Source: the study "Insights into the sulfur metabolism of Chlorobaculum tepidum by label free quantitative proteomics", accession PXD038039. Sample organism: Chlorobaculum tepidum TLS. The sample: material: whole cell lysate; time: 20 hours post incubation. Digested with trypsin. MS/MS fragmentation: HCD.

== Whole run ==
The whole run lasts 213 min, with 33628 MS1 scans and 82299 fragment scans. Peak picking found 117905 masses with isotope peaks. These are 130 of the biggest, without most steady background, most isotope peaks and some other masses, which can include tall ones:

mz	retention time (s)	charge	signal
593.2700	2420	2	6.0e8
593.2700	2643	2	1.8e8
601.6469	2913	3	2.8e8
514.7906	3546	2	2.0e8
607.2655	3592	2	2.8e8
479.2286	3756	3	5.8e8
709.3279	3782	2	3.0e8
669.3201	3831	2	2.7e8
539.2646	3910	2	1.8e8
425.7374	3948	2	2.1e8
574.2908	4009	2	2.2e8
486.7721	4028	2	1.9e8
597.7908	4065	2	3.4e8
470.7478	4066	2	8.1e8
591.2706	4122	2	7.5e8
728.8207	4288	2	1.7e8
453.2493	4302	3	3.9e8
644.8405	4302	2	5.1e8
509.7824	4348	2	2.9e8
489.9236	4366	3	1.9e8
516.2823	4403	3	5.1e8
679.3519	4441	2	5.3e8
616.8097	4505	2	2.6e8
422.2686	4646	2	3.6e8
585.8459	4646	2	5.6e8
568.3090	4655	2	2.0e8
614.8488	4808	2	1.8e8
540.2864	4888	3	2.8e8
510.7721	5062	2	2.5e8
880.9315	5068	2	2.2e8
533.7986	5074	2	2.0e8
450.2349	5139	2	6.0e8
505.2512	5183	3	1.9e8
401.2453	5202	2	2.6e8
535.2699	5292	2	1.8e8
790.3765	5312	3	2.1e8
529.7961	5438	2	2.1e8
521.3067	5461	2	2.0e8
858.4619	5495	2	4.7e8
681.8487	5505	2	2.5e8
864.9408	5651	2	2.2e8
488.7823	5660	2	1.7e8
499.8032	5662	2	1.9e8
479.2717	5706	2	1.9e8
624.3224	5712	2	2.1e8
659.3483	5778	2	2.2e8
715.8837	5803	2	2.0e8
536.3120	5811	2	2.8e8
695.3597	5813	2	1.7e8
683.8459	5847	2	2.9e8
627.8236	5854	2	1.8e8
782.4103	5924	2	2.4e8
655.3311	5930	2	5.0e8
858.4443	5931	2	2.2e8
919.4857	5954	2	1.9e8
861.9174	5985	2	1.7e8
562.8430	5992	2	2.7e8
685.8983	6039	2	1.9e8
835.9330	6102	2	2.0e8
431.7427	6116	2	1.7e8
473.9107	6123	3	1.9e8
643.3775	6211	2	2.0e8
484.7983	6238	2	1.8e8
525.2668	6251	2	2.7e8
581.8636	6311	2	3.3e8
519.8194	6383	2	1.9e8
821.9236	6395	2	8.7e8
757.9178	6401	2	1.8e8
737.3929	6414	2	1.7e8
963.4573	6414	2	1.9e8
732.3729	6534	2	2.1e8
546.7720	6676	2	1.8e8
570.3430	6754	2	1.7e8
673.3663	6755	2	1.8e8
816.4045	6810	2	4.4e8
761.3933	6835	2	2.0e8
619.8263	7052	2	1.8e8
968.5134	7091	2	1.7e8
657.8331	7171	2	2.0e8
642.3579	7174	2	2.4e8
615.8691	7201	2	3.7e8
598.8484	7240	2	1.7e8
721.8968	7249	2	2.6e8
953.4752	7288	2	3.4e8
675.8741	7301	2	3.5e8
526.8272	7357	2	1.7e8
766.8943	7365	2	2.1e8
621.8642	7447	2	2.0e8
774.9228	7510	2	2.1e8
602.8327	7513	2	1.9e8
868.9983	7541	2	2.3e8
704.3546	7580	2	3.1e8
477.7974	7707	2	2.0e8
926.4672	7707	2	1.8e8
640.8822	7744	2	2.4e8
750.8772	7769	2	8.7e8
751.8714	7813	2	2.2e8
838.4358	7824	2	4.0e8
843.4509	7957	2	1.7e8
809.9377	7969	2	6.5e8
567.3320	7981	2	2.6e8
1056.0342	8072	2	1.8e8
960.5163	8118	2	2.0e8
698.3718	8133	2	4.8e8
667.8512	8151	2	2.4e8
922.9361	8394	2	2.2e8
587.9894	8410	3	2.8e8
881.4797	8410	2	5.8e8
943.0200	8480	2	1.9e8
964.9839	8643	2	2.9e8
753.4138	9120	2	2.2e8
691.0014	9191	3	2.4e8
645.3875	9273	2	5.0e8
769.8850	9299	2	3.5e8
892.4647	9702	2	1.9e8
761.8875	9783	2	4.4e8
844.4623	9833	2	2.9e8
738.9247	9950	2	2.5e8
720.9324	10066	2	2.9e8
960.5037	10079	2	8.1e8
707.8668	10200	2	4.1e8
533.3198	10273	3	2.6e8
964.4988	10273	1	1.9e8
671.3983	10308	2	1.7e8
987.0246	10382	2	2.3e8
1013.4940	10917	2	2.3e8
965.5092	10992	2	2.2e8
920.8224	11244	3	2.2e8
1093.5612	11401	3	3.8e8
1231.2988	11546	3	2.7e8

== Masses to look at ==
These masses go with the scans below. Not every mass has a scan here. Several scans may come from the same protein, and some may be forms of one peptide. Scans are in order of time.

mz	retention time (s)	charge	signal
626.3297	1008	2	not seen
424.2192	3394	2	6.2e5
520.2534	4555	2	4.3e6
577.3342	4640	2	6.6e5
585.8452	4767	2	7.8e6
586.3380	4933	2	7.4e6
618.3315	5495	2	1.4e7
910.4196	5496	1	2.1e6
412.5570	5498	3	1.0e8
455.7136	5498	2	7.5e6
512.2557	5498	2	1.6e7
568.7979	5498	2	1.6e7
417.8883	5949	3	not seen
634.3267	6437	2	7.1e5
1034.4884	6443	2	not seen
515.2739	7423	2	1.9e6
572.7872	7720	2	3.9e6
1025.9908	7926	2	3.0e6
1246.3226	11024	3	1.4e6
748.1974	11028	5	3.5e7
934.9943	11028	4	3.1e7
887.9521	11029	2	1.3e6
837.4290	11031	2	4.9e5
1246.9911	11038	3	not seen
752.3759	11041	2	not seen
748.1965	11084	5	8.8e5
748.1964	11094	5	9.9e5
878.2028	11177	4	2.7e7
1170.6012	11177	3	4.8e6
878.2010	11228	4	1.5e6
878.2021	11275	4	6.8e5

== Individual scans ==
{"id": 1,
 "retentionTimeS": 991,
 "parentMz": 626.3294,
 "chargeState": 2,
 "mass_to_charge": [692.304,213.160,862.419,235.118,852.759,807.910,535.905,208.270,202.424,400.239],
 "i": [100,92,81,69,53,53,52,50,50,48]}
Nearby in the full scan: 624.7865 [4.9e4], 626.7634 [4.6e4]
Rank 1: VLIPHPM[+15.9949]DTGR 60%
What each peak is:
213.160: b(2)+
692.304: y(6)+
862.419: y(8)-CH4SO+

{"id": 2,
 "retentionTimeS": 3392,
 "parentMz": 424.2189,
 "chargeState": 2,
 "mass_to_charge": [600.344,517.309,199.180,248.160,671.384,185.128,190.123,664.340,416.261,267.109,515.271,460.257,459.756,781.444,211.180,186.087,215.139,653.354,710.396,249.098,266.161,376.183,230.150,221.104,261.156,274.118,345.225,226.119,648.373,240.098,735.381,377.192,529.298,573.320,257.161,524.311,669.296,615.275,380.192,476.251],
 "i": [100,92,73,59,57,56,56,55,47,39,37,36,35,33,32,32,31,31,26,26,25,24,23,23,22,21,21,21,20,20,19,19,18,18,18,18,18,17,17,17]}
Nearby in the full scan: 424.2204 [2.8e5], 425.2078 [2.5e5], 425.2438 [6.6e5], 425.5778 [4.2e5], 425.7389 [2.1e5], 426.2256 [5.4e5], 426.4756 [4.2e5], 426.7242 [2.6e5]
Rank 1: VSWVDNK 80%
What each peak is:
261.156: y(2)+
376.183: y(3)+
Likely co-fragmented peptide: LAM[+15.9949]TAAVR (2+, m/z 424.74): b(2)+ 185.128, y(3)+ 345.225, y(4)+ 416.261, y(5)+ 517.309, y(6)+ 664.340, y(7)+ 735.381

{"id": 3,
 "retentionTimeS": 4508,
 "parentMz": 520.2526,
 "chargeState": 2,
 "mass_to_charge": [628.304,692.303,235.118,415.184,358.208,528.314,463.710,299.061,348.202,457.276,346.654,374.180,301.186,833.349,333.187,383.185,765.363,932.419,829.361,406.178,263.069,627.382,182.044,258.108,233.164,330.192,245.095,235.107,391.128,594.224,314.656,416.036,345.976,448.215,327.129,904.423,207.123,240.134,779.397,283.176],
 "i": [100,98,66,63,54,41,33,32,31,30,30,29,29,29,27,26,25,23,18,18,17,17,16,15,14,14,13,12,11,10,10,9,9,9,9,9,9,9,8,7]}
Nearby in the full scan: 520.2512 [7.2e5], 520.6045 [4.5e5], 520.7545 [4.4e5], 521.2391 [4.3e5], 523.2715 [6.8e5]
Rank 1: IPHPM[+15.9949]DTGR 98%
What each peak is:
314.656: y(6)-CH4SO++
330.192: b(3)-H2O+
333.187: y(3)+
346.654: y(6)++
348.202: b(3)+
383.185: y(7)-CH4SO++
406.178: y(7)-H2O++
415.184: y(7)++
448.215: y(4)+
463.710: y(8)++
628.304: y(6)-CH4SO+
692.303: y(6)+
765.363: y(7)-CH4SO+
829.361: y(7)+

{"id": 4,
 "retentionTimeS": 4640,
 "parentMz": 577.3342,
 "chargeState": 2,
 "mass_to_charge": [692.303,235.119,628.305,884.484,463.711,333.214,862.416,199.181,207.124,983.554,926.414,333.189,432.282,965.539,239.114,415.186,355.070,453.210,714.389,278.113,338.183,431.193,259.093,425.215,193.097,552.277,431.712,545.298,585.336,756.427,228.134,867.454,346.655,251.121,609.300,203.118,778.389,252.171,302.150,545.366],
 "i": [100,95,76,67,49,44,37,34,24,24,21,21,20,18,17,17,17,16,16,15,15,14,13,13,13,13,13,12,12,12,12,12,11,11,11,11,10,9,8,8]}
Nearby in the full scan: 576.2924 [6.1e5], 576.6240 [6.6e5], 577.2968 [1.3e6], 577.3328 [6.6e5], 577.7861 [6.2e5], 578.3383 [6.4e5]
Rank 1: AVVQN[-17.0265]NIVSVK 35%; else AVVQNN[-17.0265]IVSVK 35%
Positional isomers that this scan does not fully resolve.
What each peak is for the leading candidate:
252.171: b(3)-H2O+
333.214: y(3)+
432.282: y(4)+
453.210: internal-QN[-17.0265]NI
545.366: y(5)+
609.300: b(6)+
756.427: y(7)+
867.454: y(8)-NH3+
884.484: y(8)+
965.539: y(9)-H2O+
983.554: y(9)+

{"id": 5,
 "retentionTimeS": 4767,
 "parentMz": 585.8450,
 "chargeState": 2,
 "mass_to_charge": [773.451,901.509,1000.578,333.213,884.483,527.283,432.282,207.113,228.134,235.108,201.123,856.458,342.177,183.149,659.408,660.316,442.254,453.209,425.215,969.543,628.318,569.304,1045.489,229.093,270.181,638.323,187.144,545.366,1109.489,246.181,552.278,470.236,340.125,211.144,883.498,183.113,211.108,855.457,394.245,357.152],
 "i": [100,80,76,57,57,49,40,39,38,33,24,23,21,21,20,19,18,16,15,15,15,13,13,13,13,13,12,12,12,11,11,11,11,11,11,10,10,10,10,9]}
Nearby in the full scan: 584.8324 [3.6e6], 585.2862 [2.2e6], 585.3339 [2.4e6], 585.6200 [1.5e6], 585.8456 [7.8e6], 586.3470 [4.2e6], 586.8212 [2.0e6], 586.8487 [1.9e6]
Rank 1: AVVQNNIVSVK 99%
What each peak is:
228.134: internal-VQ
229.093: internal-NN
246.181: y(2)+
270.181: b(3)+
333.213: y(3)+
342.177: internal-VQN
357.152: internal-QNN
432.282: y(4)+
442.254: y(8)-H2O++
470.236: internal-QNNI
545.366: y(5)+
659.408: y(6)+
773.451: y(7)+
883.498: y(8)-H2O+
884.483: y(8)-NH3+
901.509: y(8)+
1000.578: y(9)+

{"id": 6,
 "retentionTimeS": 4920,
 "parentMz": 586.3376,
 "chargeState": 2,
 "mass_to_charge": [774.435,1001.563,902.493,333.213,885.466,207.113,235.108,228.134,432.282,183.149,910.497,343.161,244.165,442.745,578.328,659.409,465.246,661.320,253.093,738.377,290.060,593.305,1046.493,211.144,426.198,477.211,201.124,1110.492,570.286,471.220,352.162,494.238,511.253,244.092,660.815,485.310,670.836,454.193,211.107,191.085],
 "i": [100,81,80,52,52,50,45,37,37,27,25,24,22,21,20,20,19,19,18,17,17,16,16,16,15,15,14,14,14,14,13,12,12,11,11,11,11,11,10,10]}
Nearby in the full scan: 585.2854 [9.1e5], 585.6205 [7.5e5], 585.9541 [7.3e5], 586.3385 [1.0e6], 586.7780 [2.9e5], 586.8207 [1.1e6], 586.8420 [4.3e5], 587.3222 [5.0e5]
Against scan 5, the neutral mass is about 0.99 Da heavier. The peaks in common include scan 5's y(3)+, y(4)+ and y(6)+. Shifted by that mass: that scan's y(7)+ to 774.435, y(8)+ to 902.493, y(9)+ to 1001.563.
Rank 1: AVVQN[+0.9840]NIVSVK 98%
What each peak is:
228.134: internal-VQ
244.092: internal-QN[+0.9840]
333.213: y(3)+
343.161: internal-VQN[+0.9840]
432.282: y(4)+
442.745: y(8)-H2O++
471.220: internal-QN[+0.9840]NI
659.409: y(6)+
774.435: y(7)+
885.466: y(8)-NH3+
902.493: y(8)+
1001.563: y(9)+

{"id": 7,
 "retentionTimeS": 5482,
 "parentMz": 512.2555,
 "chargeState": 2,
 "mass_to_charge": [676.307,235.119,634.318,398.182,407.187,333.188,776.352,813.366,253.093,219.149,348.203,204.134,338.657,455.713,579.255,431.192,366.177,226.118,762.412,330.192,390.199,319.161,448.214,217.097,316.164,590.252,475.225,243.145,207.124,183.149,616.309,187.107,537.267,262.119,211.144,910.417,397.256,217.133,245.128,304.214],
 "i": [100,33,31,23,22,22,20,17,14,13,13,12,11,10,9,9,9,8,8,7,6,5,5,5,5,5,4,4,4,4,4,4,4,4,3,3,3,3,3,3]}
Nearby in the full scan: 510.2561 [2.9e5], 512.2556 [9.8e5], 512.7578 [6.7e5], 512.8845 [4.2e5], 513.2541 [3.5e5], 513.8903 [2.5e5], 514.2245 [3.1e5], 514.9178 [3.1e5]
Relative to scan 3, this peptide measures about 15.99 Da lighter. Shared peaks include that scan's b(3)+, y(3)+ and y(4)+. Shifted by that mass, divided by the ion's charge: scan 3's y(6)+ to 676.307, y(6)++ to 338.657, y(7)+ to 813.366, y(7)++ to 407.187, y(8)++ to 455.713.
Rank 1: IPHPMDTGR 99%
What each peak is:
183.149: a(2)+
207.124: internal-PH-CO
211.144: b(2)+
235.119: internal-PH
316.164: y(3)-NH3+
330.192: b(3)-H2O+
333.188: y(3)+
338.657: y(6)++
348.203: b(3)+
398.182: y(7)-H2O++
407.187: y(7)++
431.192: y(4)-NH3+
448.214: y(4)+
455.713: y(8)++
579.255: y(5)+
676.307: y(6)+
813.366: y(7)+
910.417: y(8)+

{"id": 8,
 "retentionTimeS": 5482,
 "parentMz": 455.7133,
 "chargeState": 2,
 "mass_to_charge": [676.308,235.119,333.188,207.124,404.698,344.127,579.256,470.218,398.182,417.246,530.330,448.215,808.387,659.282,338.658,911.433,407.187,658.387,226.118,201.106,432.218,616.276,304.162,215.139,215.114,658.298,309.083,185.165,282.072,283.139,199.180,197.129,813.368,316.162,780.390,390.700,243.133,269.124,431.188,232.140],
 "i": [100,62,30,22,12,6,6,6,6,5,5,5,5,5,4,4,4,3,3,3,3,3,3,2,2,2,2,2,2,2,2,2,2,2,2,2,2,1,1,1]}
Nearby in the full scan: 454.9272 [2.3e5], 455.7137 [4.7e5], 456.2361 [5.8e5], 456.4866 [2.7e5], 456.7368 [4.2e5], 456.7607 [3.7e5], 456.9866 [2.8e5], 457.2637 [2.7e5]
Relative to scan 7, the neutral mass is about 113.08 Da lighter. The two peak together, so the shorter may have broken off the longer in the ion source. The peaks in common include that scan's y(3)+, y(4)+, y(5)+, y(6)+, y(6)++, y(7)+ and y(7)++. Shifted by that mass: that scan's b(3)+ to 235.119 (b(2)+ here).
Rank 1: PHPMDTGR 99%
What each peak is:
207.124: a(2)+
215.114: y(2)-NH3+
232.140: y(2)+
235.119: b(2)+
316.162: y(3)-NH3+
333.188: y(3)+
338.658: y(6)++
344.127: internal-PMD
398.182: y(7)-H2O++
407.187: y(7)++
431.188: y(4)-NH3+
448.215: y(4)+
579.256: y(5)+
658.298: y(6)-H2O+
659.282: y(6)-NH3+
676.308: y(6)+
813.368: y(7)+

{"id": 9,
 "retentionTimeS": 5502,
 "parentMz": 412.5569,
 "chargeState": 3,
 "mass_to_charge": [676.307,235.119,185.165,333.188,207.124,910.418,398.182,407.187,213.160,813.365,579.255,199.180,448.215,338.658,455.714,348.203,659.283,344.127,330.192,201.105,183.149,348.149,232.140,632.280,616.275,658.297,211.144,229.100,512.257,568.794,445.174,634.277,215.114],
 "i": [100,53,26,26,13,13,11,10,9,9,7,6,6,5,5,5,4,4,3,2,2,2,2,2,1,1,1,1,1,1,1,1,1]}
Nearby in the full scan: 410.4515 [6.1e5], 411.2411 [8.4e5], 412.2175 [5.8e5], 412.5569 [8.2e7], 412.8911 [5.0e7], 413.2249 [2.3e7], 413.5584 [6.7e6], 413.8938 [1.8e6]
Relative to scan 7, this peptide measures about 212.15 Da heavier. The two peak together, so the shorter may have broken off the longer in the ion source. Recurring here: that scan's y(4)+, y(5)+, y(6)+, y(6)++, y(7)+, y(7)++, y(8)+ and y(8)++.
Rank 1: VLIPHPMDTGR 99%
What each peak is:
183.149: internal-IP-CO
185.165: a(2)+
201.105: internal-PM-CO
207.124: internal-PH-CO
211.144: internal-IP
213.160: b(2)+
215.114: y(2)-NH3+
229.100: internal-PM
232.140: y(2)+
235.119: internal-PH
333.188: y(3)+
338.658: y(6)++
344.127: internal-PMD
348.203: internal-IPH
398.182: y(7)-H2O++
407.187: y(7)++
445.174: internal-PMDT
448.215: y(4)+
455.714: y(8)++
512.257: y(9)++
568.794: y(10)++
579.255: y(5)+
658.297: y(6)-H2O+
659.283: y(6)-NH3+
676.307: y(6)+
813.365: y(7)+
910.418: y(8)+

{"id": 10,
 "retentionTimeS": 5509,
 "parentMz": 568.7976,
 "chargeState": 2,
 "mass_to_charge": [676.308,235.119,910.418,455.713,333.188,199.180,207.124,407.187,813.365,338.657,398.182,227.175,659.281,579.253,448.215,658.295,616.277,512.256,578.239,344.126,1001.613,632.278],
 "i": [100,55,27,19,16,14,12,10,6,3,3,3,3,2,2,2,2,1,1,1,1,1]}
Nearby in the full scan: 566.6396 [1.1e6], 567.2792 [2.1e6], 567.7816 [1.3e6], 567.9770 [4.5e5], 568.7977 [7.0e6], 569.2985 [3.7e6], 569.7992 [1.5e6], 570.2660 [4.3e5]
Relative to scan 9, the neutral mass is about 99.07 Da lighter. The two peak together, so the shorter may have broken off the longer in the ion source. Recurring here: that scan's y(5)+, y(6)+, y(6)++, y(7)+, y(7)++, y(8)+, y(8)++ and y(9)++.
Rank 1: LIPHPMDTGR 99%
What each peak is:
199.180: a(2)+
207.124: internal-PH-CO
227.175: b(2)+
235.119: internal-PH
333.188: y(3)+
338.657: y(6)++
344.126: internal-PMD
398.182: y(7)-H2O++
407.187: y(7)++
448.215: y(4)+
455.713: y(8)++
512.256: y(9)++
578.239: internal-PHPMD
579.253: y(5)+
658.295: y(6)-H2O+
659.281: y(6)-NH3+
676.308: y(6)+
813.365: y(7)+
910.418: y(8)+

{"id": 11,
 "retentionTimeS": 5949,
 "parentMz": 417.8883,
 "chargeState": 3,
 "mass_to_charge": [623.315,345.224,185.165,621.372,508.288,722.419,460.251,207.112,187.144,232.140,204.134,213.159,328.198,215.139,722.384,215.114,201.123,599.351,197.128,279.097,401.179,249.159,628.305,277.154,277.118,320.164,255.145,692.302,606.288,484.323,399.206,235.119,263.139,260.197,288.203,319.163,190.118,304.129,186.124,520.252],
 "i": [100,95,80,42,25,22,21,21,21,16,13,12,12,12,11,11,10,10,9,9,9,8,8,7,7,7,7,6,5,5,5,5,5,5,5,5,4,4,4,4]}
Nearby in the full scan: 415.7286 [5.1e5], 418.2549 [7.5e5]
Against scan 9, this peptide measures about 15.99 Da heavier. Recurring here: scan 9's b(2)+ and y(2)+. Moved by the same mass, divided by the ion's charge: scan 9's y(6)+ to 692.302, y(9)++ to 520.252.
Rank 1: VLIPHPM[+15.9949]DTGR 90%
What each peak is:
185.165: a(2)+
213.159: b(2)+
215.114: y(2)-NH3+
232.140: y(2)+
520.252: y(9)++
628.305: y(6)-CH4SO+
692.302: y(6)+
Likely co-fragmented peptide: ITLYIGR (2+, m/z 418.26): b(2)+ 215.139, y(3)+ 345.224, y(4)+ 508.288, y(5)+ 621.372, y(6)+ 722.419

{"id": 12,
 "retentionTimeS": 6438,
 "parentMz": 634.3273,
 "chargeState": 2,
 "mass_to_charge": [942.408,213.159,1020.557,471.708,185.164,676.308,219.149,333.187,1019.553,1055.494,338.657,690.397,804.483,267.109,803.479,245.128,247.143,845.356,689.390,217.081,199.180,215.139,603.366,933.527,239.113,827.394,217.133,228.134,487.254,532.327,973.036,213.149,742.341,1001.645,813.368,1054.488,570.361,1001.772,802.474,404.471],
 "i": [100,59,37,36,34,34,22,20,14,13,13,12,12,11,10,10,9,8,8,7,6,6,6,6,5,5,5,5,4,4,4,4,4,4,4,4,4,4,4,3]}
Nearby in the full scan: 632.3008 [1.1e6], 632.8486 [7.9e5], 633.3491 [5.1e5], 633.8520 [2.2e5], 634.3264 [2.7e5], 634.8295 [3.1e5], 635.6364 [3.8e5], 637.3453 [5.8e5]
Rank 1: VLIPH[+15.9949]PM[+15.9949]DTGR 20%; else VLIPHP[+15.9949]M[+15.9949]DTGR 15%
Positional isomers that this scan does not fully resolve.
What each peak is for the leading candidate:
185.164: a(2)+
213.159: b(2)+
217.081: internal-DT
333.187: y(3)+
471.708: y(8)++
845.356: y(7)+
942.408: y(8)+
1055.494: y(9)+

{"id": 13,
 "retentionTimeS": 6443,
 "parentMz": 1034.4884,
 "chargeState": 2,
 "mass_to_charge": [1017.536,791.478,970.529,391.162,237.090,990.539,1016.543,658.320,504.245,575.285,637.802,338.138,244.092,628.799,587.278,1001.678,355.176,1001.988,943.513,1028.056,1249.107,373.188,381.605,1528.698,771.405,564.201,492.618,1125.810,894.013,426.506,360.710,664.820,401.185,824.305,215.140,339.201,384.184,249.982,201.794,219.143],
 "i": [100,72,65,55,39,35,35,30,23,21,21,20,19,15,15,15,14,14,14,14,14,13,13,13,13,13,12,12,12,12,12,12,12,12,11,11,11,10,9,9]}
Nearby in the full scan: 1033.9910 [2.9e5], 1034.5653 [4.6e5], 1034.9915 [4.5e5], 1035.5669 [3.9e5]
Rank 1: VSWVDNKGASETAEAAITAM[+15.9949] selected as M+1 85%
What each peak is:
237.090: y(2)+
338.138: y(3)+
355.176: b(3)-H2O+
373.188: b(3)+
504.245: y(5)-H2O+
575.285: y(6)-H2O+
587.278: b(5)+
628.799: b(12)-H2O++
637.802: b(12)++
1001.988: p-CH4SO++
1528.698: b(15)-NH3+

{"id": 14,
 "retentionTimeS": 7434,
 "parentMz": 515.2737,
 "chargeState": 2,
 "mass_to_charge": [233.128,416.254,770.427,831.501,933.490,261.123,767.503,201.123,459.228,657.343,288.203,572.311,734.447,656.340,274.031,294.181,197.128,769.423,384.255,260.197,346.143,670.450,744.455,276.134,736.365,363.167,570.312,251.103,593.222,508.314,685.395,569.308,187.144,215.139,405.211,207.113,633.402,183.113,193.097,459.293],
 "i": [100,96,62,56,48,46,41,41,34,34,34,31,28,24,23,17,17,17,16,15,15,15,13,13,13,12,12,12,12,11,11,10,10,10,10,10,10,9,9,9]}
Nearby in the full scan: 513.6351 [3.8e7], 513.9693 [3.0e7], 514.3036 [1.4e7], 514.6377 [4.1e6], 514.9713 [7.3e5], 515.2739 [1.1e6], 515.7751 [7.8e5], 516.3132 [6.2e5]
Rank 1: PYLSFQFK 95%
What each peak is:
233.128: a(2)+
261.123: b(2)+
294.181: y(2)+
363.167: internal-SFQ
405.211: y(3)-NH3+
569.308: y(4)+
656.340: y(5)+
736.365: b(6)+
769.423: y(6)+

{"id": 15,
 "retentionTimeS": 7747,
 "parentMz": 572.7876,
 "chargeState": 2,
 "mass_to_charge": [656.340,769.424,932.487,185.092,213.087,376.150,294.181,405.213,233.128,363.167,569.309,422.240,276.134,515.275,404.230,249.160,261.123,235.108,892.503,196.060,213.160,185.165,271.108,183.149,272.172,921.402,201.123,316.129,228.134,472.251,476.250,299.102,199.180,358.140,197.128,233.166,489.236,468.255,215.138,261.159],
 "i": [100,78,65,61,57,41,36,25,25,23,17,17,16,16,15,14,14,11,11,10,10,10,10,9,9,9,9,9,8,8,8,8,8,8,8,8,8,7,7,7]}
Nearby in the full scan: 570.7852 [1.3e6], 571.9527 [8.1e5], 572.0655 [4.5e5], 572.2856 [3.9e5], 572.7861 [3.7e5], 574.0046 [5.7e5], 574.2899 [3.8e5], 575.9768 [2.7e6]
Compared with scan 14, this peptide measures about 115.03 Da heavier. The peaks in common include that scan's y(2)+, y(4)+, y(5)+ and y(6)+. Shifted by that mass: scan 14's b(2)+ to 376.150 (b(3)+ here).
Rank 1: DPYLSFQFK 99%
What each peak is:
185.092: a(2)+
201.123: internal-LS
213.087: b(2)+
233.128: internal-PY-CO
235.108: internal-SF
261.123: internal-PY
276.134: internal-FQ
294.181: y(2)+
358.140: b(3)-H2O+
363.167: internal-SFQ
376.150: b(3)+
404.230: y(3)-H2O+
405.213: y(3)-NH3+
422.240: y(3)+
476.250: internal-LSFQ
489.236: b(4)+
515.275: y(8)++
569.309: y(4)+
656.340: y(5)+
769.424: y(6)+
932.487: y(7)+

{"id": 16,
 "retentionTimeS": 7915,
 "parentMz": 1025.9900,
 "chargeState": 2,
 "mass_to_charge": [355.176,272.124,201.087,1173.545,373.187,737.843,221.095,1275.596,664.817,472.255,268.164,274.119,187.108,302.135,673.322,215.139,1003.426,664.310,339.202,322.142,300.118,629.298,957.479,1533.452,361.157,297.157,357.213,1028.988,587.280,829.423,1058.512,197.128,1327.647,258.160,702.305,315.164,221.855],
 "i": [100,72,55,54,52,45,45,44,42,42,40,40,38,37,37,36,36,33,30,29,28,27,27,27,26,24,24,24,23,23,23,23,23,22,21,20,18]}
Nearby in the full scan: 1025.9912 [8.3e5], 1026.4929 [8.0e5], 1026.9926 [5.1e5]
Rank 1: VSWVDNKGASETAEAAITAM 99%
What each peak is:
187.108: b(2)+
197.128: internal-IT-H2O
201.087: internal-AE
215.139: internal-IT
221.095: y(2)+
272.124: internal-AEA
274.119: internal-SW
302.135: internal-ETA
322.142: y(3)+
355.176: b(3)-H2O+
357.213: internal-AAIT
373.187: b(3)+
472.255: b(4)+
587.280: b(5)+
664.310: b(13)-H2O++
664.817: b(13)-H2O++ iso1
673.322: b(13)++
737.843: b(14)++
829.423: b(7)+
957.479: b(9)+
1173.545: b(11)+

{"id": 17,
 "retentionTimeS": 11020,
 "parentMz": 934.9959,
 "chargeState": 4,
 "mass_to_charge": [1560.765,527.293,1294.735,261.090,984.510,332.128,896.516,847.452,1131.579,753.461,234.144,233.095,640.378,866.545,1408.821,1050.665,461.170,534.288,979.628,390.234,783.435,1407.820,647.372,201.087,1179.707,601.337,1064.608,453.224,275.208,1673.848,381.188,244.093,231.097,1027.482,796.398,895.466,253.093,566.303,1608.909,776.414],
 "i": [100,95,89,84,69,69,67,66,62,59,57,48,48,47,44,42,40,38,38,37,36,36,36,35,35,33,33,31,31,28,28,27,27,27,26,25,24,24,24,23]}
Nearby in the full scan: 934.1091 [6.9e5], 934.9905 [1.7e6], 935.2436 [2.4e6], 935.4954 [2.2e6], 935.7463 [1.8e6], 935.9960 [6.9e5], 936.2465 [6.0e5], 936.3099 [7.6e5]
Rank 1: VKDQAGALIPAHFITEVTATIGGDTVFHAELGSGVSK 90%
What each peak is:
234.144: y(2)+
390.234: y(4)+
453.224: internal-PAHF
534.288: y(6)+
601.337: b(12)++
647.372: y(7)+
776.414: y(8)+
783.435: b(8)+
847.452: y(9)+
896.516: b(9)+
984.510: y(10)+
1064.608: b(11)+
1131.579: y(11)+
1560.765: y(16)+
1673.848: y(17)+

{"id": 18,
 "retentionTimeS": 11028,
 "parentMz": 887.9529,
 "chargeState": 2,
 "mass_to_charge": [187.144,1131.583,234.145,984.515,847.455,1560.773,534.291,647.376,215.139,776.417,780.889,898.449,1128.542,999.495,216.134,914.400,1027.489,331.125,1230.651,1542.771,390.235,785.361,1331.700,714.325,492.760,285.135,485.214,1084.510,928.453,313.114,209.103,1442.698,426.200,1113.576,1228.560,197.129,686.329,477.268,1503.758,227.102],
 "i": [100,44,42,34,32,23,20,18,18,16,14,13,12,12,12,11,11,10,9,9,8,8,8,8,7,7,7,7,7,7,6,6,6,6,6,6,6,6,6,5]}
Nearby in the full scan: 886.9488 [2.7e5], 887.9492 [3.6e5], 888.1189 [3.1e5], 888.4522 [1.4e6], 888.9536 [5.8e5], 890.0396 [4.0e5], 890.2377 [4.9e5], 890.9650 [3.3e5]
Against scan 17, the neutral mass is about 1962.06 Da lighter. The two peak together, so the shorter may have broken off the longer in the ion source. Recurring here: that scan's y(4)+, y(6)+, y(7)+, y(8)+, y(9)+, y(10)+, y(11)+ and y(16)+.
Rank 1: TIGGDTVFHAELGSGVSK 99%
What each peak is:
187.144: a(2)+
197.129: b(2)-H2O+
209.103: internal-HA
215.139: b(2)+
216.134: y(2)-H2O+
234.145: y(2)+
285.135: internal-FH
331.125: internal-GGDT
390.235: y(4)+
426.200: b(5)-H2O+
477.268: y(5)+
485.214: internal-FHAE
492.760: y(10)++
534.291: y(6)+
647.376: y(7)+
776.417: y(8)+
780.889: y(16)++
847.455: y(9)+
928.453: b(9)+
984.515: y(10)+
999.495: b(10)+
1113.576: y(11)-H2O+
1128.542: b(11)+
1131.583: y(11)+
1230.651: y(12)+
1331.700: y(13)+
1442.698: b(15)+
1503.758: y(15)+
1542.771: y(16)-H2O+
1560.773: y(16)+

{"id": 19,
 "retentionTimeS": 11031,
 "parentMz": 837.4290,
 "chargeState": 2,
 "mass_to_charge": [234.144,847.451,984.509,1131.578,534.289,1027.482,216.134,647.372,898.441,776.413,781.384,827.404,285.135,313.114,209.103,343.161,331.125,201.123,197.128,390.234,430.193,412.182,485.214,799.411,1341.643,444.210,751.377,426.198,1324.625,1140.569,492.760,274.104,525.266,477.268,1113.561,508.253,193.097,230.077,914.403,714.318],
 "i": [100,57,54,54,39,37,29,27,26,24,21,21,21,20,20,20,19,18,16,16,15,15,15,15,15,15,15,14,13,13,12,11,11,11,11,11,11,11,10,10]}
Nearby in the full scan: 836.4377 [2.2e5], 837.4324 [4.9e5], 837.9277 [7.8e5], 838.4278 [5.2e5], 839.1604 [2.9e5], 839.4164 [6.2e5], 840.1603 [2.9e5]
Relative to scan 18, the neutral mass is about 101.05 Da lighter. Shared peaks include scan 18's y(5)+, y(6)+, y(7)+, y(8)+, y(9)+, y(10)+, y(10)++ and y(11)+. Moved by the same mass: that scan's b(9)+ to 827.404 (b(8)+ here), b(10)+ to 898.441 (b(9)+ here), b(11)+ to 1027.482 (b(10)+ here), b(15)+ to 1341.643 (b(14)+ here).
Rank 1: IGGDTVFHAELGSGVSK 99%
What each peak is:
201.123: internal-TV
209.103: internal-HA
216.134: y(2)-H2O+
230.077: internal-GGD
234.144: y(2)+
274.104: internal-GDT
285.135: internal-FH
331.125: internal-GGDT
343.161: b(4)+
390.234: y(4)+
426.198: b(5)-H2O+
444.210: b(5)+
477.268: y(5)+
485.214: internal-FHAE
492.760: y(10)++
525.266: b(6)-H2O+
534.289: y(6)+
647.372: y(7)+
776.413: y(8)+
799.411: a(8)+
827.404: b(8)+
847.451: y(9)+
898.441: b(9)+
984.509: y(10)+
1027.482: b(10)+
1113.561: y(11)-H2O+
1131.578: y(11)+
1140.569: b(11)+
1341.643: b(14)+

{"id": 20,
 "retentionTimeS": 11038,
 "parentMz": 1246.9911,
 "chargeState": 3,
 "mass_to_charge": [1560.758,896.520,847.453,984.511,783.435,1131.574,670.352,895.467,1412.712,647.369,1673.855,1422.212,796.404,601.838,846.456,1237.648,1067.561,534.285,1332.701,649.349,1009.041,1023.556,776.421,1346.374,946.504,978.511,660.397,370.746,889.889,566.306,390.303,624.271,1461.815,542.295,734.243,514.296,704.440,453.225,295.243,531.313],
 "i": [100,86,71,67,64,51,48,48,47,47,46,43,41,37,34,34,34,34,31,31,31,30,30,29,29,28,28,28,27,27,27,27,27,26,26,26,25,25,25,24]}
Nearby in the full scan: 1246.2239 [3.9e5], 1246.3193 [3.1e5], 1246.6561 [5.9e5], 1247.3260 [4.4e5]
Rank 1: VKDQAGALIPAHFITEVTATIGGDTVFHAELGSGVSK selected as M+2 90%
What each peak is:
453.225: internal-PAHF
514.296: a(5)+
534.285: y(6)+
542.295: b(5)+
566.306: internal-PAHFI
647.369: y(7)+
670.352: b(7)+
776.421: y(8)+
783.435: b(8)+
846.456: b(16)++
847.453: y(9)+
896.520: b(9)+
946.504: b(18)++
984.511: y(10)+
1023.556: b(20)-H2O++
1131.574: y(11)+
1412.712: y(28)-NH3++
1461.815: b(14)+
1560.758: y(16)+
1673.855: y(17)+

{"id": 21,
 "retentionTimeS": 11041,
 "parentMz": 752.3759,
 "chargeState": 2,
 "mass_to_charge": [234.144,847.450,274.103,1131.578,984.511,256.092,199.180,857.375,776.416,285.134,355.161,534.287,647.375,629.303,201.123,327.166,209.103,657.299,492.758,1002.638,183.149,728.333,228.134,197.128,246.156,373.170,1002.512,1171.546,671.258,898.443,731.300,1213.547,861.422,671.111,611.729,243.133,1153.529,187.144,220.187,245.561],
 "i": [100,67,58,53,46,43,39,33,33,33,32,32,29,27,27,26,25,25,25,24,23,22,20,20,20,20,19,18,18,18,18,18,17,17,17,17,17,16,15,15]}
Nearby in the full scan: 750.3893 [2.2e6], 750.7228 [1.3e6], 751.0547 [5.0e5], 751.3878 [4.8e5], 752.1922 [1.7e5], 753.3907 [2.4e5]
Compared with scan 19, this peptide measures about 170.11 Da lighter. Shared peaks include that scan's y(2)+, y(6)+, y(7)+, y(8)+, y(9)+, y(10)+, y(10)++ and y(11)+. Shifted by that mass: scan 19's b(5)+ to 274.103 (b(3)+ here), b(8)+ to 657.299 (b(6)+ here), b(9)+ to 728.333 (b(7)+ here), b(10)+ to 857.375 (b(8)+ here), b(14)+ to 1171.546 (b(12)+ here).
Rank 1: GDTVFHAELGSGVSK 99%
What each peak is:
201.123: internal-TV
209.103: internal-HA
234.144: y(2)+
243.133: internal-EL
256.092: b(3)-H2O+
274.103: b(3)+
285.134: internal-FH
355.161: b(4)-H2O+
373.170: b(4)+
492.758: y(10)++
534.287: y(6)+
629.303: a(6)+
647.375: y(7)+
657.299: b(6)+
728.333: b(7)+
776.416: y(8)+
847.450: y(9)+
857.375: b(8)+
984.511: y(10)+
1131.578: y(11)+
1153.529: b(12)-H2O+
1171.546: b(12)+

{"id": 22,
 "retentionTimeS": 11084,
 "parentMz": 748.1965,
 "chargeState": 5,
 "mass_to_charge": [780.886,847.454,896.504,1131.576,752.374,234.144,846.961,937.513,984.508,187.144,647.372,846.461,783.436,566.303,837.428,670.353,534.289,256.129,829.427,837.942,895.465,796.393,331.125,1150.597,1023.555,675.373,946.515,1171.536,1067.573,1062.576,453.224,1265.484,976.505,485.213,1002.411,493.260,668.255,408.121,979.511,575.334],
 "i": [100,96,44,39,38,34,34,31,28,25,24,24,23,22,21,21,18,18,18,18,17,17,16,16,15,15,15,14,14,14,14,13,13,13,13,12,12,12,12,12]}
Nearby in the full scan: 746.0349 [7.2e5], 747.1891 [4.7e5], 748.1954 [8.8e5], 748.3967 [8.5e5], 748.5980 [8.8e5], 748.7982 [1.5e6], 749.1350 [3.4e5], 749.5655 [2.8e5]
The same neutral mass as scan 17, in a different charge state. Recurring here: that scan's b(8)+, y(2)+, y(6)+, y(7)+, y(9)+, y(10)+ and y(11)+.
Rank 1: VKDQAGALIPAHFITEVTATIGGDTVFHAELGSGVSK 90%
What each peak is:
234.144: y(2)+
331.125: internal-GGDT
453.224: internal-PAHF
485.213: internal-FHAE
534.289: y(6)+
647.372: y(7)+
670.353: b(7)+
752.374: y(15)++
780.886: y(16)++
783.436: b(8)+
837.428: y(17)++
837.942: b(16)-NH3++
846.461: b(16)++
846.961: b(16)++ iso1
847.454: y(9)+
937.513: b(18)-H2O++
946.515: b(18)++
984.508: y(10)+
1023.555: b(20)-H2O++
1131.576: y(11)+

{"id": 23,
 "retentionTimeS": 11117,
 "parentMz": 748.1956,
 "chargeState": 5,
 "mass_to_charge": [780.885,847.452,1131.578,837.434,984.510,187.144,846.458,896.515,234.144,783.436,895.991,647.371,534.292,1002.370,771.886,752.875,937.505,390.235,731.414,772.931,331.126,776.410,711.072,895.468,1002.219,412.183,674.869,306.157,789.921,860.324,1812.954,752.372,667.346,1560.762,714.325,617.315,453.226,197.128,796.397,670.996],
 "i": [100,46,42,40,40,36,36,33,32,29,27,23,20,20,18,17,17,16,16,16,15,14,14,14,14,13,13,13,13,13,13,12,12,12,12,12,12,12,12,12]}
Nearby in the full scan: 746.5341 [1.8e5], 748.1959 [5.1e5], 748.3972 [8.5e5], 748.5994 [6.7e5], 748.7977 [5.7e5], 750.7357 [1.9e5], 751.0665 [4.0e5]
The same precursor as scan 22. The peaks in common include scan 22's y(6)+, y(7)+, y(9)+, y(10)+, y(11)+, y(15)++, y(16)++ and y(17)++.
Rank 1: VKDQAGALIPAHFITEVTATIGGDTVFHAELGSGVSK 90%
What each peak is:
234.144: y(2)+
306.157: internal-PAH
331.126: internal-GGDT
390.235: y(4)+
453.226: internal-PAHF
534.292: y(6)+
647.371: y(7)+
674.869: b(13)++
731.414: b(14)++
752.372: y(15)++
752.875: y(15)++ iso1
771.886: y(16)-H2O++
772.931: b(15)-H2O++
776.410: y(8)+
780.885: y(16)++
783.436: b(8)+
837.434: y(17)++
846.458: b(16)++
847.452: y(9)+
895.991: b(17)++
896.515: b(9)+
937.505: b(18)-H2O++
984.510: y(10)+
1131.578: y(11)+
1560.762: y(16)+

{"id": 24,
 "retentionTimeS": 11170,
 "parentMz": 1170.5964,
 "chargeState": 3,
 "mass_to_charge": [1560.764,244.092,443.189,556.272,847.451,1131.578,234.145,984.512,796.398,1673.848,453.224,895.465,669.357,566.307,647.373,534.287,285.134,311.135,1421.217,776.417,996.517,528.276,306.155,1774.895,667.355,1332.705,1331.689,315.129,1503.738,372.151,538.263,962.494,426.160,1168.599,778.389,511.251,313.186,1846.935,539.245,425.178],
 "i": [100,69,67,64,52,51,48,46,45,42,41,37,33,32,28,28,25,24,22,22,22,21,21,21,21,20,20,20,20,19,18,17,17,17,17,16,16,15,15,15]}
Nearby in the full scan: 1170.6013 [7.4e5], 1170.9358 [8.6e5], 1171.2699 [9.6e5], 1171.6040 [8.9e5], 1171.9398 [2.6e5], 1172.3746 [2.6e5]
Against scan 23, the neutral mass is about 227.17 Da lighter. Recurring here: scan 23's y(2)+, y(6)+, y(7)+, y(8)+, y(9)+, y(10)+, y(11)+ and y(16)+. Shifted by that mass: that scan's b(8)+ to 556.272 (b(6)+ here).
Rank 1: DQAGALIPAHFITEVTATIGGDTVFHAELGSGVSK 99%
What each peak is:
234.145: y(2)+
244.092: b(2)+
285.134: internal-HF
306.155: internal-PAH
313.186: internal-AGAL
315.129: b(3)+
372.151: b(4)+
425.178: b(5)-H2O+
426.160: b(5)-NH3+
443.189: b(5)+
453.224: internal-PAHF
528.276: a(6)+
534.287: y(6)+
538.263: b(6)-H2O+
539.245: b(6)-NH3+
556.272: b(6)+
566.307: internal-PAHFI
647.373: y(7)+
667.355: internal-PAHFIT
669.357: b(7)+
776.417: y(8)+
847.451: y(9)+
984.512: y(10)+
1131.578: y(11)+
1331.689: y(13)+
1421.217: y(28)++
1503.738: y(15)+
1560.764: y(16)+
1673.848: y(17)+
1774.895: y(18)+

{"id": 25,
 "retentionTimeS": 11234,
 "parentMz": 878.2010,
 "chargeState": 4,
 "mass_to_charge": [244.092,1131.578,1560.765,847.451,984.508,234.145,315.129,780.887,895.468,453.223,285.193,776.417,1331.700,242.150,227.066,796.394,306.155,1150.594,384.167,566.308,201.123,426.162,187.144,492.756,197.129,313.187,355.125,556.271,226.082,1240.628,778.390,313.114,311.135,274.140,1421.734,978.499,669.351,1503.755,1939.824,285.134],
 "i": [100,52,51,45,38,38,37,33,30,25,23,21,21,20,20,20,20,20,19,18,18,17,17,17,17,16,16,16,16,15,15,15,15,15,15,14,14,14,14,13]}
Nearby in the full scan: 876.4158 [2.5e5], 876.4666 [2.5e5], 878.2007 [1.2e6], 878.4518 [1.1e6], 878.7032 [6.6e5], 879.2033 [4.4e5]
The same neutral mass as scan 24, at another charge. Recurring here: that scan's y(2)+, y(8)+, y(9)+, y(10)+, y(11)+, y(13)+, y(15)+ and y(16)+.
Rank 1: DQAGALIPAHFITEVTATIGGDTVFHAELGSGVSK 90%
What each peak is:
201.123: internal-VT
226.082: b(2)-H2O+
227.066: b(2)-NH3+
234.145: y(2)+
242.150: internal-GAL
244.092: b(2)+
274.140: internal-TAT
285.134: internal-HF
306.155: internal-PAH
313.187: internal-AGAL
315.129: b(3)+
355.125: b(4)-NH3+
426.162: b(5)-NH3+
453.223: internal-PAHF
492.756: y(10)++
556.271: b(6)+
566.308: internal-PAHFI
669.351: b(7)+
776.417: y(8)+
780.887: y(16)++
847.451: y(9)+
984.508: y(10)+
1131.578: y(11)+
1331.700: y(13)+
1503.755: y(15)+
1560.765: y(16)+

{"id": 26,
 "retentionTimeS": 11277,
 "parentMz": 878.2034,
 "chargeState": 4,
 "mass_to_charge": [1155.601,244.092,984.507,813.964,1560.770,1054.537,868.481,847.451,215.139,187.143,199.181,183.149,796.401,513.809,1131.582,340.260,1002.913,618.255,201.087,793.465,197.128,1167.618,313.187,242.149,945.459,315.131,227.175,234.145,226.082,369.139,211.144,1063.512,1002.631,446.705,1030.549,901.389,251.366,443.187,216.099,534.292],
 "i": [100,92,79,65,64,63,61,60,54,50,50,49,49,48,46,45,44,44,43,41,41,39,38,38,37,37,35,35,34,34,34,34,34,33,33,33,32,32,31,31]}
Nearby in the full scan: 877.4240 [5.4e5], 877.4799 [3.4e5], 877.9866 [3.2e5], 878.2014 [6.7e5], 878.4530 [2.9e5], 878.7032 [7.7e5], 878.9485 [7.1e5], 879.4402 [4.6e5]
Same precursor as scan 25. Recurring here: scan 25's b(2)+, b(3)+, y(2)+, y(9)+, y(10)+, y(11)+ and y(16)+.
Rank 1: DQAGALIPAHFITEVTATIGGDTVFHAELGSGVSK 90%
What each peak is:
216.099: a(2)+
226.082: b(2)-H2O+
234.145: y(2)+
242.149: internal-GAL
244.092: b(2)+
313.187: internal-AGAL
315.131: b(3)+
443.187: b(5)+
534.292: y(6)+
847.451: y(9)+
984.507: y(10)+
1131.582: y(11)+
1560.770: y(16)+

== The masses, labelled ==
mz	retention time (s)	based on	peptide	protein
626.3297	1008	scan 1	VLIPHPM[+15.9949]DTGR (uncertain)	soxZ, if the peptide is right
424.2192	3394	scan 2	VSWVDNK (uncertain)	soxZ, if the peptide is right
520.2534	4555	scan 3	IPHPM[+15.9949]DTGR	soxZ
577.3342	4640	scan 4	AVVQN[-17.0265]NIVSVK (only a guess)	soxZ, if the peptide is right
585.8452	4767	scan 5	AVVQNNIVSVK	soxZ
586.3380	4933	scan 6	AVVQN[+0.9840]NIVSVK	soxZ
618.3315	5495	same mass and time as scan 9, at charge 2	VLIPHPMDTGR	soxZ
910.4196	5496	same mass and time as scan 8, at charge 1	PHPMDTGR	soxZ
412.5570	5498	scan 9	VLIPHPMDTGR	soxZ
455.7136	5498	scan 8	PHPMDTGR	soxZ
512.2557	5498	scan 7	IPHPMDTGR	soxZ
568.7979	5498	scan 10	LIPHPMDTGR	soxZ
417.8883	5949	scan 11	VLIPHPM[+15.9949]DTGR	soxZ
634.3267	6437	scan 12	VLIPH[+15.9949]PM[+15.9949]DTGR (only a guess)	soxZ, if the peptide is right
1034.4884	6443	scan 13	VSWVDNKGASETAEAAITAM[+15.9949] selected as M+1	soxZ
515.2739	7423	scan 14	PYLSFQFK	soxZ
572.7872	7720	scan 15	DPYLSFQFK	soxZ
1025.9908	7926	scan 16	VSWVDNKGASETAEAAITAM	soxZ
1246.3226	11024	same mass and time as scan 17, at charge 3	VKDQAGALIPAHFITEVTATIGGDTVFHAELGSGVSK	soxZ
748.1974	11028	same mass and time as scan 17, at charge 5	VKDQAGALIPAHFITEVTATIGGDTVFHAELGSGVSK	soxZ
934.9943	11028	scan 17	VKDQAGALIPAHFITEVTATIGGDTVFHAELGSGVSK	soxZ
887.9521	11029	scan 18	TIGGDTVFHAELGSGVSK	soxZ
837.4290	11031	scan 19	IGGDTVFHAELGSGVSK	soxZ
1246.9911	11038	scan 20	VKDQAGALIPAHFITEVTATIGGDTVFHAELGSGVSK selected as M+2	soxZ
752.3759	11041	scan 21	GDTVFHAELGSGVSK	soxZ
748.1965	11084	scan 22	VKDQAGALIPAHFITEVTATIGGDTVFHAELGSGVSK	soxZ
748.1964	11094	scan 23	VKDQAGALIPAHFITEVTATIGGDTVFHAELGSGVSK	soxZ
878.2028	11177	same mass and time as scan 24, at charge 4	DQAGALIPAHFITEVTATIGGDTVFHAELGSGVSK	soxZ
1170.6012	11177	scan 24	DQAGALIPAHFITEVTATIGGDTVFHAELGSGVSK	soxZ
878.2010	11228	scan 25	DQAGALIPAHFITEVTATIGGDTVFHAELGSGVSK	soxZ
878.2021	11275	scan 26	DQAGALIPAHFITEVTATIGGDTVFHAELGSGVSK	soxZ

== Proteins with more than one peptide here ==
- Scans 3, 5, 6, 7, 8, 9, 10, 11, 13, 14, 15, 16, 17, 18, 19, 20, 21, 22, 23, 24, 25 and 26: 13 peptides of Sulfur oxidation protein SoxZ (soxZ, Q8KDM8). These scans cover residues 5-72 and 82-101 of its 101 residues. Scans 1, 2, 4 and 12 may belong here too.